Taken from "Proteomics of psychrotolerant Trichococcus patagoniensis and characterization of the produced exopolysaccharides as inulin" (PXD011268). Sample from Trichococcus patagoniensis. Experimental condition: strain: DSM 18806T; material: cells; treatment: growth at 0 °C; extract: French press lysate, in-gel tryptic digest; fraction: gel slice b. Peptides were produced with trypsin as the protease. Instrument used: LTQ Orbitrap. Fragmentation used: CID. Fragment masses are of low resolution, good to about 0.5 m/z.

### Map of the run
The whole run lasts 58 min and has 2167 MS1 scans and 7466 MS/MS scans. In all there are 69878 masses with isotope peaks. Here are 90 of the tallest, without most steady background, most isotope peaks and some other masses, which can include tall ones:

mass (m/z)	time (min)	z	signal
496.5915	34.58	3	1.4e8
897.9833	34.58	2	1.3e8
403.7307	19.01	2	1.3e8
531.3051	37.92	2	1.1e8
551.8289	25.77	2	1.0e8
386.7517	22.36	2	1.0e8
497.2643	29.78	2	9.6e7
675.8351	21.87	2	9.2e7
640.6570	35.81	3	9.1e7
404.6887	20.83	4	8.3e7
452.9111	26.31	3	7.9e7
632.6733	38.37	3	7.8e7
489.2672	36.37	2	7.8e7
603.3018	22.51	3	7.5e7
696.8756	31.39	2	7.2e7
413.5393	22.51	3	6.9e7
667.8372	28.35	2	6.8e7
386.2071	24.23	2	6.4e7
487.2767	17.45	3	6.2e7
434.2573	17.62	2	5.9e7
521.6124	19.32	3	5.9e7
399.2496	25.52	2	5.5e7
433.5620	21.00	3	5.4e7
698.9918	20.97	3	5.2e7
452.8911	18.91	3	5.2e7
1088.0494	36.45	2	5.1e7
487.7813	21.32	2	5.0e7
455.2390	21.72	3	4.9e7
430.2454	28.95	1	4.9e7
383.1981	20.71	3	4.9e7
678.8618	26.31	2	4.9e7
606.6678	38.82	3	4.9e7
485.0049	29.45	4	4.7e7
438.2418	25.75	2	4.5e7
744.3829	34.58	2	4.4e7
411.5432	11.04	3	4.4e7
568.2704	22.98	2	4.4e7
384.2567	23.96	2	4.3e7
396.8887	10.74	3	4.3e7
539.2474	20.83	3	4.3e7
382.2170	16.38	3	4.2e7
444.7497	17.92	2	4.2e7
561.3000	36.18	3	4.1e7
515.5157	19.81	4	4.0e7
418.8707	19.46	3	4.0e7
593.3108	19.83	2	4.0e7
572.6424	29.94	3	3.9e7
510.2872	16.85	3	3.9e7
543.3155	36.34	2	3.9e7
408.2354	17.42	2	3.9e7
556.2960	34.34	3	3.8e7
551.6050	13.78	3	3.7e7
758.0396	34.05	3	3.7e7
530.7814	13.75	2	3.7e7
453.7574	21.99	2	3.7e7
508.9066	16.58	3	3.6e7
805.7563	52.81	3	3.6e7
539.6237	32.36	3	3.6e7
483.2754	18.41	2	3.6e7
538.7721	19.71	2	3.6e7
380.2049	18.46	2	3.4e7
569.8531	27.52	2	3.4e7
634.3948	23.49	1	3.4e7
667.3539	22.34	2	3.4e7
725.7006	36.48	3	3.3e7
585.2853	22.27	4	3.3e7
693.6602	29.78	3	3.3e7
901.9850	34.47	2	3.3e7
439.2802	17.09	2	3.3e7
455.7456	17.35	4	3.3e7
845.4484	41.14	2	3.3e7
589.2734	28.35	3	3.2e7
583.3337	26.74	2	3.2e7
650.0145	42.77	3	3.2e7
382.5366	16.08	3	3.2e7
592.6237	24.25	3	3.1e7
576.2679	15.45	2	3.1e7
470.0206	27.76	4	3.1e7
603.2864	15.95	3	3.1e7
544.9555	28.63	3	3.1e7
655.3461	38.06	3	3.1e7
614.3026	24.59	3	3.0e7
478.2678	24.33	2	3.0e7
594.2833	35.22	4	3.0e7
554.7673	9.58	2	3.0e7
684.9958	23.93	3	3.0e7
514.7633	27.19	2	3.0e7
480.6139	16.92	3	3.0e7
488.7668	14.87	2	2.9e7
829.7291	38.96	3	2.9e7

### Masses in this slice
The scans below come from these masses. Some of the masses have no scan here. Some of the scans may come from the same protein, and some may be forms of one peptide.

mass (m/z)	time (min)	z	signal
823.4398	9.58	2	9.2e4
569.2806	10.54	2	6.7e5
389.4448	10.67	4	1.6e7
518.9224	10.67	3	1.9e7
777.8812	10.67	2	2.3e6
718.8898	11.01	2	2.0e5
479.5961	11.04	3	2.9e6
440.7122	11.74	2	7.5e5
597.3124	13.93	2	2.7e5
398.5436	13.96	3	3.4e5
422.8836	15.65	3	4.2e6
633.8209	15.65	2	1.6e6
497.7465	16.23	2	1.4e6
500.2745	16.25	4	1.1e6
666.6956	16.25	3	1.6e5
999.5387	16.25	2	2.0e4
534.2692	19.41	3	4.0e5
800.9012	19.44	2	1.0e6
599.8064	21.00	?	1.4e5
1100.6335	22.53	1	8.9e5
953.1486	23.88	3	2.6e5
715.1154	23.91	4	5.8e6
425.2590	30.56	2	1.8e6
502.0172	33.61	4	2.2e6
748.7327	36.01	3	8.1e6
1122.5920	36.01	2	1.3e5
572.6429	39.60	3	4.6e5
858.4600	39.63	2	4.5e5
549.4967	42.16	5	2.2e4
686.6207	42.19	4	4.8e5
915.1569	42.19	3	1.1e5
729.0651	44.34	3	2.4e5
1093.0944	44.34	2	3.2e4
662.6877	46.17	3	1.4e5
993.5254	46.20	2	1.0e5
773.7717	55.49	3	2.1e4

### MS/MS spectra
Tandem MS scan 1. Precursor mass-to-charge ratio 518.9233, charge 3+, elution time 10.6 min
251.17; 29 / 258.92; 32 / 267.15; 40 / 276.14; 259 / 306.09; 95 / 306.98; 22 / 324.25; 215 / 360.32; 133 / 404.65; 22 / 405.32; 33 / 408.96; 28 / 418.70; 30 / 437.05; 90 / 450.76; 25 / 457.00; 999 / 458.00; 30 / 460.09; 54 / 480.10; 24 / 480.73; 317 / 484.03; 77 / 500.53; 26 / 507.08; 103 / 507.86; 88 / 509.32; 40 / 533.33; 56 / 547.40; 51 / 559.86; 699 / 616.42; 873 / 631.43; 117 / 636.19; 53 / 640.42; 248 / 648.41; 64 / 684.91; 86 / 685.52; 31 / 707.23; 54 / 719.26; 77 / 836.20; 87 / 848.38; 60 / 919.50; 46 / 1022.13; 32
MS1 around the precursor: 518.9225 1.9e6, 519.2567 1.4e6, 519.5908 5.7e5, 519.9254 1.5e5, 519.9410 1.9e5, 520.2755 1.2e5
Best candidate: DAHIAQAEADKETR
Certainty: firm, 99%
Peak labels:
  276.14 y2
  533.33 y4
  267.15 y4++
  648.41 y5
  719.26 y6
  360.32 y6++
  848.38 y7
  919.50 y8
  460.09 y8++
  559.86 y10++
  616.42 y11++
  684.91 y12++
  457.00 y12+++
  480.73 y13+++
  324.25 b3
  437.05 b4
  636.19 b6
  707.23 b7
  836.20 b8
  418.70 b8++
  640.42 b12++
  306.09 b3-H2O

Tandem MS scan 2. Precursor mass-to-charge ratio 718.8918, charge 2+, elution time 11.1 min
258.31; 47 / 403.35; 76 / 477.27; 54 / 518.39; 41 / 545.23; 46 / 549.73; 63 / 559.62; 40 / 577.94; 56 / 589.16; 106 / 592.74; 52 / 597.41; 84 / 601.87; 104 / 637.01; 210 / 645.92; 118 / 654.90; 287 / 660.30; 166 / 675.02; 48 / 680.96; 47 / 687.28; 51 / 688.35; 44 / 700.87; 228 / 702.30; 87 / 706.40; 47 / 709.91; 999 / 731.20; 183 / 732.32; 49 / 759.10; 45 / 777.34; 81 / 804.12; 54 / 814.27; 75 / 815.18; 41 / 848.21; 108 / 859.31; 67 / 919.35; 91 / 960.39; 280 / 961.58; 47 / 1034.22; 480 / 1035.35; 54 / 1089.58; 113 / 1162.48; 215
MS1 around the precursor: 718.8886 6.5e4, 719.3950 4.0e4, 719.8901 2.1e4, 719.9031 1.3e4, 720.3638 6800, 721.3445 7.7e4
Best candidate: YAIETKAAADKQK
Certainty: firm, 99%
Peak labels:
  403.35 y3
  518.39 y4
  589.16 y5
  660.30 y6
  731.20 y7
  859.31 y8
  960.39 y9
  1089.58 y10
  545.23 y10++
  601.87 y11++
  477.27 b4
  706.40 b6
  777.34 b7
  848.21 b8
  919.35 b9
  1034.22 b10
  1162.48 b11
  645.92 b12++
  592.74 y11-H2O++
  759.10 b7-H2O
  709.91 precursor-H2O++
  732.32 y7 M+1
  961.58 y9 M+1
  1035.35 b10 M+1

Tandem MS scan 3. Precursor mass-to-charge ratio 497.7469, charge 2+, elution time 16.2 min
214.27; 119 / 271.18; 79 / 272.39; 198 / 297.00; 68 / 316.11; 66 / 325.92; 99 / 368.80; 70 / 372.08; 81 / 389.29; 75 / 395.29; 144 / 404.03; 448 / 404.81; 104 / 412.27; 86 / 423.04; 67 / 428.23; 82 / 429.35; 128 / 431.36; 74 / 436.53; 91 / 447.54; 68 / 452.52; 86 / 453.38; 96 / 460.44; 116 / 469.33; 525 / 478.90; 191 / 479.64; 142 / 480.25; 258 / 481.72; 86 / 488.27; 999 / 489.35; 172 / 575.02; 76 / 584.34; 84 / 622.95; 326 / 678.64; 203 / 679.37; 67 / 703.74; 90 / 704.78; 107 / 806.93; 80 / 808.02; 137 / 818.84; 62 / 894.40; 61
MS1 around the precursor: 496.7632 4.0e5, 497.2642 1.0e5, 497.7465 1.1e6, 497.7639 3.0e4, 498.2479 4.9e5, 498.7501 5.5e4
Best candidate: ADNAYALEK
Certainty: firm, 98%
Peak labels:
  622.95 y5
  808.02 y7
  372.08 b4 or y3-NH3
  488.27 precursor-H2O++

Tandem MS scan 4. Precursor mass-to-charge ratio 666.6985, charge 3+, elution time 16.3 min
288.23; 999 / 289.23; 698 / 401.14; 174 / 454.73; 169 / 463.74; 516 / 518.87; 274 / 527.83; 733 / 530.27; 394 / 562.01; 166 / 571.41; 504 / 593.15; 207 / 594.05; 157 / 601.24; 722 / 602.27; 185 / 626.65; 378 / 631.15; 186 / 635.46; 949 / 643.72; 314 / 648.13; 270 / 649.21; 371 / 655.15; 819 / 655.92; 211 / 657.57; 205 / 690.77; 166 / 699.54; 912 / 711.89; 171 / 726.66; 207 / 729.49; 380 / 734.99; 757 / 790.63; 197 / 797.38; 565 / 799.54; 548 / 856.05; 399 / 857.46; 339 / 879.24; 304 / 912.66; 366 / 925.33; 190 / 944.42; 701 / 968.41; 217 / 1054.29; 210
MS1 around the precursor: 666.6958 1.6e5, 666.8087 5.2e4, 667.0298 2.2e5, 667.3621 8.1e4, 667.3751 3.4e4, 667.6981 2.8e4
Best candidate: IKRAQAEQESQQAEILR
Certainty: firm, 99%
Peak labels:
  288.23 y2
  401.14 y3
  530.27 y4
  729.49 y6
  857.46 y7
  944.42 y8
  879.24 y15++
  797.38 b7
  925.33 b8
  527.83 b9++
  571.41 b10++
  635.46 b11++
  699.54 b12++
  734.99 b13++
  799.54 b14++
  856.05 b15++
  912.66 b16++
  518.87 b9-H2O++
  790.63 b14-H2O++
  454.73 b8-NH3++ or b8-H2O++
  601.24 y5 or y10++
  690.77 b12-NH3++ or b12-H2O++

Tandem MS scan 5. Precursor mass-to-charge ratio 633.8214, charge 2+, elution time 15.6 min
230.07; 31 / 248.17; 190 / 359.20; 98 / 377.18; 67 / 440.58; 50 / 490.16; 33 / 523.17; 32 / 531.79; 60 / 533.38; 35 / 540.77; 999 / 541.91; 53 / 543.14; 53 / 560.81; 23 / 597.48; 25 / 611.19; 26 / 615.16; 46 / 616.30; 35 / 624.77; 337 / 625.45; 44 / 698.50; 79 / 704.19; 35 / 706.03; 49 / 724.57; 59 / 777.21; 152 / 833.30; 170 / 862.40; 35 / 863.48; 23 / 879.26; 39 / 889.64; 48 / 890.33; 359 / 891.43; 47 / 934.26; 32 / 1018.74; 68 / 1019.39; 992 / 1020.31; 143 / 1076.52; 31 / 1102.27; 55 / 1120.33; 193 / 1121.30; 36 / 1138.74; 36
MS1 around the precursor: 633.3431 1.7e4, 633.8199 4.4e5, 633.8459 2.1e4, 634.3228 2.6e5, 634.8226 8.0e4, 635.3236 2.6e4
Best candidate: ADAERYAIETK
Certainty: firm, 99%
Peak labels:
  248.17 y2
  377.18 y3
  490.16 y4
  540.77 y9++
  777.21 b7
  890.33 b8
  1019.39 b9
  1120.33 b10
  359.20 a4 or y3-H2O
  624.77 precursor-H2O++
  891.43 b8 M+1
  1020.31 b9 M+1
  1121.30 b10 M+1

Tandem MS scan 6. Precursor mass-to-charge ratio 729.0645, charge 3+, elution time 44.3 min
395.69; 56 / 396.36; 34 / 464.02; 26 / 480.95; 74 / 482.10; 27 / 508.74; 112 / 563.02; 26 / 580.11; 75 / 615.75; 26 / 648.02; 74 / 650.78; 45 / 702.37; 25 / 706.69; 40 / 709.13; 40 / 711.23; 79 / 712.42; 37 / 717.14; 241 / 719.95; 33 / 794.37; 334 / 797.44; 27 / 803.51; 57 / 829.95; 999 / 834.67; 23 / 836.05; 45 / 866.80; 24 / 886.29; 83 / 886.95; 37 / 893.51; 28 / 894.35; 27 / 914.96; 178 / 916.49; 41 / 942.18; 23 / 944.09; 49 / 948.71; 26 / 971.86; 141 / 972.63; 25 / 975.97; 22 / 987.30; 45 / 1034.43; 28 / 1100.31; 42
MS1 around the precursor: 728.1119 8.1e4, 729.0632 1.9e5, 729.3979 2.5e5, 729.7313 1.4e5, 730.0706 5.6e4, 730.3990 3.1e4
Best candidate: ELNGLAESASILAIGEAEAKAK
Certainty: firm, 99%
Peak labels:
  803.51 y8
  916.49 y9
  987.30 y10
  650.78 y13++
  794.37 y16++
  829.95 y17++
  886.29 y18++
  914.96 y19++
  971.86 y20++
  580.11 b6-H2O

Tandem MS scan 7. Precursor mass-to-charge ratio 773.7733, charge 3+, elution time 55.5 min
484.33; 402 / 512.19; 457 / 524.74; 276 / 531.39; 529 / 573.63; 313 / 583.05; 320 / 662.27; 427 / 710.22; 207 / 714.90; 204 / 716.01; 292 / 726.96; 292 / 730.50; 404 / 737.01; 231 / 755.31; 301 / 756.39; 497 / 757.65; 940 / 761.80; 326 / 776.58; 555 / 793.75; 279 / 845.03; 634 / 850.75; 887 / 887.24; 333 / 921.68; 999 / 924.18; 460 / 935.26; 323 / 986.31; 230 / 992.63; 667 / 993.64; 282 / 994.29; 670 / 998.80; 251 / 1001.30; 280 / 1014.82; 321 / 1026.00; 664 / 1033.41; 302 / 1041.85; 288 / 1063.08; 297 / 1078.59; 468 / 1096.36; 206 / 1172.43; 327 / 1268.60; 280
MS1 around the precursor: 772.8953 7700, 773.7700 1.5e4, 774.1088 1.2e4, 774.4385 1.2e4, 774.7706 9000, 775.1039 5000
Best candidate: QYGEAAILTLLIEKYPEIVR
Certainty: firm, 99%
Peak labels:
  776.58 y6
  1033.41 y8
  793.75 y13++
  850.75 y14++
  921.68 y16++
  986.31 y17++
  1014.82 y18++
  1096.36 y19++

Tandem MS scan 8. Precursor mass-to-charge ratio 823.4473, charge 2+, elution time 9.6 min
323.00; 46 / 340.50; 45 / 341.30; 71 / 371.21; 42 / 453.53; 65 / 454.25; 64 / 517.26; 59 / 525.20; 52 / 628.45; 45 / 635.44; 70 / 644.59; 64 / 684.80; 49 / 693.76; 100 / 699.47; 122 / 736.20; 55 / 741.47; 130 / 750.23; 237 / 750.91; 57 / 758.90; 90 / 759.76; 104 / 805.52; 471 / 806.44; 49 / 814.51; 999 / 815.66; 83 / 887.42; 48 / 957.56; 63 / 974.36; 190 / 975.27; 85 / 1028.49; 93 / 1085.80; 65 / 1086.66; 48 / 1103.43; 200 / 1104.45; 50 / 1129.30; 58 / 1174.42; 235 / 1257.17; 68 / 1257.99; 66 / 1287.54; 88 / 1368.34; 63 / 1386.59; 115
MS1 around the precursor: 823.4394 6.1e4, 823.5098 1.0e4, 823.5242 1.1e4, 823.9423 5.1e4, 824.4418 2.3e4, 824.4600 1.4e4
Best candidate: ETQIAESNKQKELK
Certainty: firm, 99%
Peak labels:
  517.26 y4
  887.42 y7
  974.36 y8
  1103.43 y9
  1174.42 y10
  1287.54 y11
  758.90 y13++
  1129.30 b10
  1386.59 b12
  693.76 b12++
  699.47 y12-H2O++
  454.25 b4-H2O
  525.20 b5-H2O
  1368.34 b12-H2O
  814.51 precursor-H2O++
  975.27 y8 M+1
  1104.45 y9 M+1

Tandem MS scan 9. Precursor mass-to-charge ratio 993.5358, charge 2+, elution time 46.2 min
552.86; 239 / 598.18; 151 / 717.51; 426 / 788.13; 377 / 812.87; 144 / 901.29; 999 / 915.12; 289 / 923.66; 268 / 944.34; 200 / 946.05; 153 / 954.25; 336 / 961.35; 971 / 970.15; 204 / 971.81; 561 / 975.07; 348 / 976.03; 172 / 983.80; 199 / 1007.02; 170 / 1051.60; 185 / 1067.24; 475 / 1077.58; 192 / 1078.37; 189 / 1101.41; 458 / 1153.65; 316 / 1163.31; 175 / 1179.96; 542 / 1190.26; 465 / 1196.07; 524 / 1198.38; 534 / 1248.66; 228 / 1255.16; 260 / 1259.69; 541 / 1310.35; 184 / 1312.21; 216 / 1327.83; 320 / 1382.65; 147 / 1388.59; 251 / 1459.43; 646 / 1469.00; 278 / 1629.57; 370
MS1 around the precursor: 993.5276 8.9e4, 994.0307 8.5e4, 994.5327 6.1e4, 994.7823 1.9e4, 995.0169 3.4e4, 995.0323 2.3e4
Best candidate: ELNGLAESASILAIGEAEAK
Certainty: good, 90%
Peak labels:
  788.13 y8
  901.29 y9
  1101.41 y11
  1259.69 y13
  1388.59 y14
  1459.43 y15
  1629.57 y17
  598.18 b6
  1198.38 b12
  1382.65 b14
  954.25 b10-H2O
  944.34 a10

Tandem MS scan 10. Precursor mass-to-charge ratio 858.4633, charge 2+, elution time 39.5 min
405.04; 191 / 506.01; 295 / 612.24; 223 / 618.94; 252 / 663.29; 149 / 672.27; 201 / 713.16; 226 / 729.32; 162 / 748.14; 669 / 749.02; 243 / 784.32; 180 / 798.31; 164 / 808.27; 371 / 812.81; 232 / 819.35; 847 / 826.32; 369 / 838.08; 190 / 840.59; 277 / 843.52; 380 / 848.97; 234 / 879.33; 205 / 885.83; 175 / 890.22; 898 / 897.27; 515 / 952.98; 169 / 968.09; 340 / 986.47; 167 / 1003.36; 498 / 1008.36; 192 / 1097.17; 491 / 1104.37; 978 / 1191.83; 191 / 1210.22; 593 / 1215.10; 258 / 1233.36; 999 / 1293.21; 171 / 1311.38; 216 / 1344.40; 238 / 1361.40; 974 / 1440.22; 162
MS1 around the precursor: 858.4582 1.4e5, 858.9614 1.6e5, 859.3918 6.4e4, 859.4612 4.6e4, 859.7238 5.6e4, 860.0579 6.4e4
Best candidate: LGAIQETLAAEITEEK
Certainty: firm, 99%
Peak labels:
  405.04 y3
  506.01 y4
  618.94 y5
  748.14 y6
  819.35 y7
  890.22 y8
  1003.36 y9
  1104.37 y10
  1233.36 y11
  1361.40 y12
  612.24 b6
  713.16 b7
  826.32 b8
  897.27 b9
  968.09 b10
  1097.17 b11
  1210.22 b12
  1311.38 b13
  1344.40 y12-NH3
  672.27 y12-H2O++
  808.27 b8-H2O
  879.33 b9-H2O
  798.31 a8
  749.02 y6 M+1

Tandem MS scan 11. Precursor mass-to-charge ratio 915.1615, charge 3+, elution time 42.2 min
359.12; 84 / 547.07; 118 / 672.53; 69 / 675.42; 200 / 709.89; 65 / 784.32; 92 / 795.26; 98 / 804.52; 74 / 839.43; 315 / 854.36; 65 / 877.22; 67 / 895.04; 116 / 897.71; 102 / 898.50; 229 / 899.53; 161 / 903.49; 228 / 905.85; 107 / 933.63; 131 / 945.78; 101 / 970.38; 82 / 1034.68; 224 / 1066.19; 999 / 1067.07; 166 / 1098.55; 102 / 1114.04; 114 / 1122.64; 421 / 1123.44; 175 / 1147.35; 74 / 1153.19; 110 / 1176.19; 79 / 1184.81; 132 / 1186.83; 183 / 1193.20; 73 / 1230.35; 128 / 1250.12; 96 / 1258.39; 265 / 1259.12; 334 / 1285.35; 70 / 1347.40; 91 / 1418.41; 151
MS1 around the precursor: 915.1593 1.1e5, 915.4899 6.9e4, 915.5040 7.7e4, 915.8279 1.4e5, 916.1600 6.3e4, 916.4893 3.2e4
Best candidate: NIGSKLGAIQETLAAEITEEKTSPSR
Certainty: firm, 99%
Peak labels:
  359.12 y3
  547.07 y5
  675.42 y6
  804.52 y7
  933.63 y8
  1034.68 y9
  709.89 y13++
  945.78 y17++
  1066.19 y20++
  1122.64 y21++
  1186.83 y22++
  1230.35 y23++
  1259.12 y24++
  839.43 y24+++
  877.22 y25+++
  854.36 b9
  905.85 b18++
  970.38 b19++
  1193.20 b23++
  1285.35 b25++

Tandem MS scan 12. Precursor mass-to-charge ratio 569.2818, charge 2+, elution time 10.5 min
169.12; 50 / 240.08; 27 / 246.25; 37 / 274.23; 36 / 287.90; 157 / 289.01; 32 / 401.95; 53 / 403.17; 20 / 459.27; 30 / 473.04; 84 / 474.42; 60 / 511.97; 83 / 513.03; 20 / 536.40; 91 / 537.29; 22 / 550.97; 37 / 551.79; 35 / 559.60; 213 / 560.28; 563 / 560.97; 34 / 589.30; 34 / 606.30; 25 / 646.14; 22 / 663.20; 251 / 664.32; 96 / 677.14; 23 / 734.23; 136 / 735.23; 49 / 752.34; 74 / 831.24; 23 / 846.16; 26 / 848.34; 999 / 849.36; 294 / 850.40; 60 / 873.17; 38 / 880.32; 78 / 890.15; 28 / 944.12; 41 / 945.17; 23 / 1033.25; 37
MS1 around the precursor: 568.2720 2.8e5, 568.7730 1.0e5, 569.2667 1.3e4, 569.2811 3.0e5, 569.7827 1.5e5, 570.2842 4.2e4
Best candidate: EKQYDAEVR
Certainty: firm, 99%
Peak labels:
  274.23 y2
  474.42 y4
  589.30 y5
  752.34 y6
  880.32 y7
  734.23 y6-H2O
  240.08 b2-H2O
  646.14 b5-H2O
  560.28 precursor-H2O++

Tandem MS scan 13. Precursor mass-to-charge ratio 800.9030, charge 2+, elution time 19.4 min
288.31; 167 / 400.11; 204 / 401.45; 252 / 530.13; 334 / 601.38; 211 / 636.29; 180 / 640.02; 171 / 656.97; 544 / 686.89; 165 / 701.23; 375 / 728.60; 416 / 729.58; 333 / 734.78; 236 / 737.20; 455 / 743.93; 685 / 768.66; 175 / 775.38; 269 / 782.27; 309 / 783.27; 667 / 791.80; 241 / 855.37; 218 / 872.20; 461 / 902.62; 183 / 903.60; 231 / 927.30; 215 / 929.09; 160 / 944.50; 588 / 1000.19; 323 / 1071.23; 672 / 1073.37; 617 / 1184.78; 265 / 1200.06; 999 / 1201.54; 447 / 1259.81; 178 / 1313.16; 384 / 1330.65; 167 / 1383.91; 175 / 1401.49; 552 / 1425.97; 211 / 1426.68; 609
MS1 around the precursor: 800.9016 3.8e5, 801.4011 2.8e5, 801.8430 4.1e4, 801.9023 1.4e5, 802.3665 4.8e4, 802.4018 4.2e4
Against scan 4, this peptide measures about 397.28 Da lighter. Shared peaks include that scan's y2, y4 and y8. Shifted by that mass: that scan's b7 to 400.11 (b4 here).
Best candidate: AQAEQESQQAEILR
Certainty: firm, 99%
Peak labels:
  288.31 y2
  530.13 y4
  944.50 y8
  1073.37 y9
  1201.54 y10
  1330.65 y11
  1401.49 y12
  701.23 y12++
  400.11 b4
  656.97 b6
  743.93 b7
  872.20 b8
  1000.19 b9
  1071.23 b10
  1426.68 b13
  927.30 y8-NH3
  640.02 b6-NH3
  601.38 y5 or y10++
  791.80 precursor-H2O++

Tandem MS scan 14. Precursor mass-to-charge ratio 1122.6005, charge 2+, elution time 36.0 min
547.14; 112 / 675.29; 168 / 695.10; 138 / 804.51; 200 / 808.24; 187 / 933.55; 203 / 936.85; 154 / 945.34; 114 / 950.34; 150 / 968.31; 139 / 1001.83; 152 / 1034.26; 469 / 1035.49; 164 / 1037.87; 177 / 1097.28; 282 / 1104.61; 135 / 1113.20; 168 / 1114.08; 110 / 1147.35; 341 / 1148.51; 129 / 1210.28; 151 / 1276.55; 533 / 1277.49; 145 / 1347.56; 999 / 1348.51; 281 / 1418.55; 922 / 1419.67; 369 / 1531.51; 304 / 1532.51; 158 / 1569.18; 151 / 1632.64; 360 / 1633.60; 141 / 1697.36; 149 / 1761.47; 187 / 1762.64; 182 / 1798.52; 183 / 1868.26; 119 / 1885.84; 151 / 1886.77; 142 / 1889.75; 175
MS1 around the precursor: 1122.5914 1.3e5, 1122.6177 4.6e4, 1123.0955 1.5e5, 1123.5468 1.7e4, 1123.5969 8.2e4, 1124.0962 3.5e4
Relative to scan 11, the neutral mass is about 499.28 Da lighter. Shared peaks include scan 11's y5, y6, y7, y9 and y17++.
Best candidate: LGAIQETLAAEITEEKTSPSR
Certainty: firm, 99%
Peak labels:
  547.14 y5
  675.29 y6
  804.51 y7
  1034.26 y9
  1147.35 y10
  1276.55 y11
  1347.56 y12
  1418.55 y13
  1531.51 y14
  1632.64 y15
  1761.47 y16
  1889.75 y17
  945.34 y17++
  1001.83 y18++
  1037.87 y19++
  968.31 b10
  1097.28 b11
  1210.28 b12
  1798.52 b17
  1885.84 b18
  695.10 b7-H2O
  808.24 b8-H2O
  950.34 b10-H2O
  1113.20 precursor-H2O++
  1148.51 y10 M+1
  1277.49 y11 M+1
  1348.51 y12 M+1
  1419.67 y13 M+1
  1532.51 y14 M+1
  1633.60 y15 M+1
  1762.64 y16 M+1
  1886.77 b18 M+1

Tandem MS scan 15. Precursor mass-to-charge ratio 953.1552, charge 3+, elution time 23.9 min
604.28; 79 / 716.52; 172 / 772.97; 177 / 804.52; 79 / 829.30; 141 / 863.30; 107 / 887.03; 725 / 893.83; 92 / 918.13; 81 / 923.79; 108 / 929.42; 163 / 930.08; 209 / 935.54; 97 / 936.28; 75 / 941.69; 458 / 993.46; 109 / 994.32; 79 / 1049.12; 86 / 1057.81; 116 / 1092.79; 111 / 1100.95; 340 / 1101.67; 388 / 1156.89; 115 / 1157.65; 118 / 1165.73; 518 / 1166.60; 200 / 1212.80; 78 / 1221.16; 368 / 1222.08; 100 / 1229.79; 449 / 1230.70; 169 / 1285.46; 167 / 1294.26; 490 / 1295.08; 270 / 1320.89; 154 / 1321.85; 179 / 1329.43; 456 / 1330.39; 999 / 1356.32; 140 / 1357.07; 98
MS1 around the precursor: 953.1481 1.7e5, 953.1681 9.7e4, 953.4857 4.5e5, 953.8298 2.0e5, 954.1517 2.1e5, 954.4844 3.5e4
Best candidate: AQAEQESQQAEILRETQIAESNKQK
Certainty: firm, 99%
Peak labels:
  604.28 y5
  804.52 y7
  716.52 y12++
  772.97 y13++
  829.30 y14++
  893.83 y15++
  993.46 y17++
  1057.81 y18++
  1100.95 y19++
  1165.73 y20++
  1229.79 y21++
  1294.26 y22++
  863.30 y22+++
  1329.43 y23++
  887.03 y23+++
  1356.32 b24++
  1320.89 y23-H2O++
  929.42 y16++ or y24+++

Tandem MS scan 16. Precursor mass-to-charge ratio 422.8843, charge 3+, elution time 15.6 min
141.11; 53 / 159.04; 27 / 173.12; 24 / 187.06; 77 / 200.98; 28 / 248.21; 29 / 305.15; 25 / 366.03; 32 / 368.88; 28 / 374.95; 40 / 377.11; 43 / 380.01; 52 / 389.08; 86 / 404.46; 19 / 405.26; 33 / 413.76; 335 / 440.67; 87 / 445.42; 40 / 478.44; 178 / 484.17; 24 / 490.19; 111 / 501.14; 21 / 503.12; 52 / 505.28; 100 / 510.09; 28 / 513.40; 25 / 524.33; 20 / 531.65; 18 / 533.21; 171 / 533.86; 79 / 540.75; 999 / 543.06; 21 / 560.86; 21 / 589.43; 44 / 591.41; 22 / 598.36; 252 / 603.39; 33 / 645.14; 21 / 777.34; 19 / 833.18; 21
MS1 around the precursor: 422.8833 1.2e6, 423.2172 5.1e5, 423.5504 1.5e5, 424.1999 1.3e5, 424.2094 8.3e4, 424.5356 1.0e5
Same neutral mass as scan 5, in a different charge state and at about the same time. Recurring here: scan 5's b7, y2, y3, y4 and y9++.
Best candidate: ADAERYAIETK
Certainty: firm, 99%
Peak labels:
  248.21 y2
  377.11 y3
  490.19 y4
  440.67 y7++
  505.28 y8++
  540.75 y9++
  598.36 y10++
  187.06 b2
  777.34 b7
  389.08 b7++
  560.86 b10++
  159.04 a2

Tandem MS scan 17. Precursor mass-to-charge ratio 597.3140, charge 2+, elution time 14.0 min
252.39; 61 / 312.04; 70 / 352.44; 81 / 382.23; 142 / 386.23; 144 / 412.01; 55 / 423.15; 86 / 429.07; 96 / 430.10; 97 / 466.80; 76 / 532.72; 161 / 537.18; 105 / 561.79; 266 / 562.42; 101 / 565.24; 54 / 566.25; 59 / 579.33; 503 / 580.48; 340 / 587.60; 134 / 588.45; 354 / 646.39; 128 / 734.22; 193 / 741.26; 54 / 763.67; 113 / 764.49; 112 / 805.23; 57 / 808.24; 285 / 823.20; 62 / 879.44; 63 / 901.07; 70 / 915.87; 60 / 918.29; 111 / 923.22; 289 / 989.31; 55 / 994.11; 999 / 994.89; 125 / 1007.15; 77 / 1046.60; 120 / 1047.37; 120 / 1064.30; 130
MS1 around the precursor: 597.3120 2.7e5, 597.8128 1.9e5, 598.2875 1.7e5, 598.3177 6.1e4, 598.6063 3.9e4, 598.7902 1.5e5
Best candidate: AKADNAYALEK
Certainty: firm, 99%
Peak labels:
  312.04 y5++
  808.24 y7
  923.22 y8
  994.11 y9
  561.79 y10++
  386.23 b4
  734.22 b7
  805.23 b8
  918.29 b9
  588.45 precursor-H2O++

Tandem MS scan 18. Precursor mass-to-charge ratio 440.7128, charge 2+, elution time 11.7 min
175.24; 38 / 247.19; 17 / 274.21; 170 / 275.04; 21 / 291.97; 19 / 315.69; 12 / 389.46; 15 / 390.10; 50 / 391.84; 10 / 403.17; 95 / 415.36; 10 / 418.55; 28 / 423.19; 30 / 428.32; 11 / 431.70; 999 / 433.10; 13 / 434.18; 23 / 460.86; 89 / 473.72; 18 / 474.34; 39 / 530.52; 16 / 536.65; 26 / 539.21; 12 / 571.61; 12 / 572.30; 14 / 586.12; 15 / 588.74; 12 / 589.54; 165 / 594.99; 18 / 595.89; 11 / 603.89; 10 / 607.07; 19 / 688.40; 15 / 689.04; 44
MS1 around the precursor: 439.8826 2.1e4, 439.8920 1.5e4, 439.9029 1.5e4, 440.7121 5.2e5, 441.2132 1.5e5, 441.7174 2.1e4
Relative to scan 12, this peptide measures about 257.14 Da lighter. Recurring here: that scan's y2, y4 and y5.
Best candidate: QYDAEVR
Certainty: firm, 99%
Peak labels:
  175.24 y1
  274.21 y2
  403.17 y3
  474.34 y4
  589.54 y5
  390.10 b3-NH3
  431.70 precursor-H2O++

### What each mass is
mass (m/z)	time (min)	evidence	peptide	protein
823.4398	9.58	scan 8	ETQIAESNKQKELK	Flotillin (A0A2T5INH4)
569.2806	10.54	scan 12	EKQYDAEVR	Flotillin (A0A2T5INH4)
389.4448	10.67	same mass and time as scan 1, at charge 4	DAHIAQAEADKETR	Flotillin (A0A2T5INH4)
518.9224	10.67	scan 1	DAHIAQAEADKETR	Flotillin (A0A2T5INH4)
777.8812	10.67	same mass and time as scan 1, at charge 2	DAHIAQAEADKETR	Flotillin (A0A2T5INH4)
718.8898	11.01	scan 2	YAIETKAAADKQK	Flotillin (A0A2T5INH4)
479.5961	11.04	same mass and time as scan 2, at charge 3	YAIETKAAADKQK	Flotillin (A0A2T5INH4)
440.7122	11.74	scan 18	QYDAEVR	Flotillin (A0A2T5INH4)
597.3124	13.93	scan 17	AKADNAYALEK	Flotillin (A0A2T5INH4)
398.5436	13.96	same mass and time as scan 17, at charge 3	AKADNAYALEK	Flotillin (A0A2T5INH4)
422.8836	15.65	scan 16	ADAERYAIETK	Flotillin (A0A2T5INH4)
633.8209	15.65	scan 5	ADAERYAIETK	Flotillin (A0A2T5INH4)
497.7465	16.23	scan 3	ADNAYALEK	Flotillin (A0A2T5INH4)
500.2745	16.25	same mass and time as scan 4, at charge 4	IKRAQAEQESQQAEILR	Flotillin (A0A2T5INH4)
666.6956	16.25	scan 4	IKRAQAEQESQQAEILR	Flotillin (A0A2T5INH4)
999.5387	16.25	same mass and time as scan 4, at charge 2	IKRAQAEQESQQAEILR	Flotillin (A0A2T5INH4)
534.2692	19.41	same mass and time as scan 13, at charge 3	AQAEQESQQAEILR	Flotillin (A0A2T5INH4)
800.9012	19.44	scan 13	AQAEQESQQAEILR	Flotillin (A0A2T5INH4)
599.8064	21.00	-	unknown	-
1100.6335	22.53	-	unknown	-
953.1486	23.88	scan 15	AQAEQESQQAEILRETQIAESNKQK	Flotillin (A0A2T5INH4)
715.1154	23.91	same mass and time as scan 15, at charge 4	AQAEQESQQAEILRETQIAESNKQK	Flotillin (A0A2T5INH4)
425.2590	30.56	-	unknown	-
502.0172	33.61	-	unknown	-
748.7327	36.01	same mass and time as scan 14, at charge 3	LGAIQETLAAEITEEKTSPSR	Flotillin (A0A2T5INH4)
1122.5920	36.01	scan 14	LGAIQETLAAEITEEKTSPSR	Flotillin (A0A2T5INH4)
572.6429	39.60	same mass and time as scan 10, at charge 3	LGAIQETLAAEITEEK	Flotillin (A0A2T5INH4)
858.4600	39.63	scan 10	LGAIQETLAAEITEEK	Flotillin (A0A2T5INH4)
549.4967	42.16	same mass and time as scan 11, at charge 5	NIGSKLGAIQETLAAEITEEKTSPSR	Flotillin (A0A2T5INH4)
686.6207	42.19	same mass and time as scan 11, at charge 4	NIGSKLGAIQETLAAEITEEKTSPSR	Flotillin (A0A2T5INH4)
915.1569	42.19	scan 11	NIGSKLGAIQETLAAEITEEKTSPSR	Flotillin (A0A2T5INH4)
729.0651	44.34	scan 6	ELNGLAESASILAIGEAEAKAK	Flotillin (A0A2T5INH4)
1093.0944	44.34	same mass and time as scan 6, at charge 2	ELNGLAESASILAIGEAEAKAK	Flotillin (A0A2T5INH4)
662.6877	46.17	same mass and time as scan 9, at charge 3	ELNGLAESASILAIGEAEAK	Flotillin (A0A2T5INH4)
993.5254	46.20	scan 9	ELNGLAESASILAIGEAEAK	Flotillin (A0A2T5INH4)
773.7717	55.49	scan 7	QYGEAAILTLLIEKYPEIVR	Flotillin (A0A2T5INH4)

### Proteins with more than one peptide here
- Scans 1, 2, 3, 4, 5, 6, 7, 8, 9, 10, 11, 12, 13, 14, 15, 16, 17 and 18: 17 peptides of Flotillin (C8U37_10422, A0A2T5INH4). These scans cover residues 213-257, 270-280, 314-322, 325-342, 355-376, 385-404 and 466-491 of its 503 residues.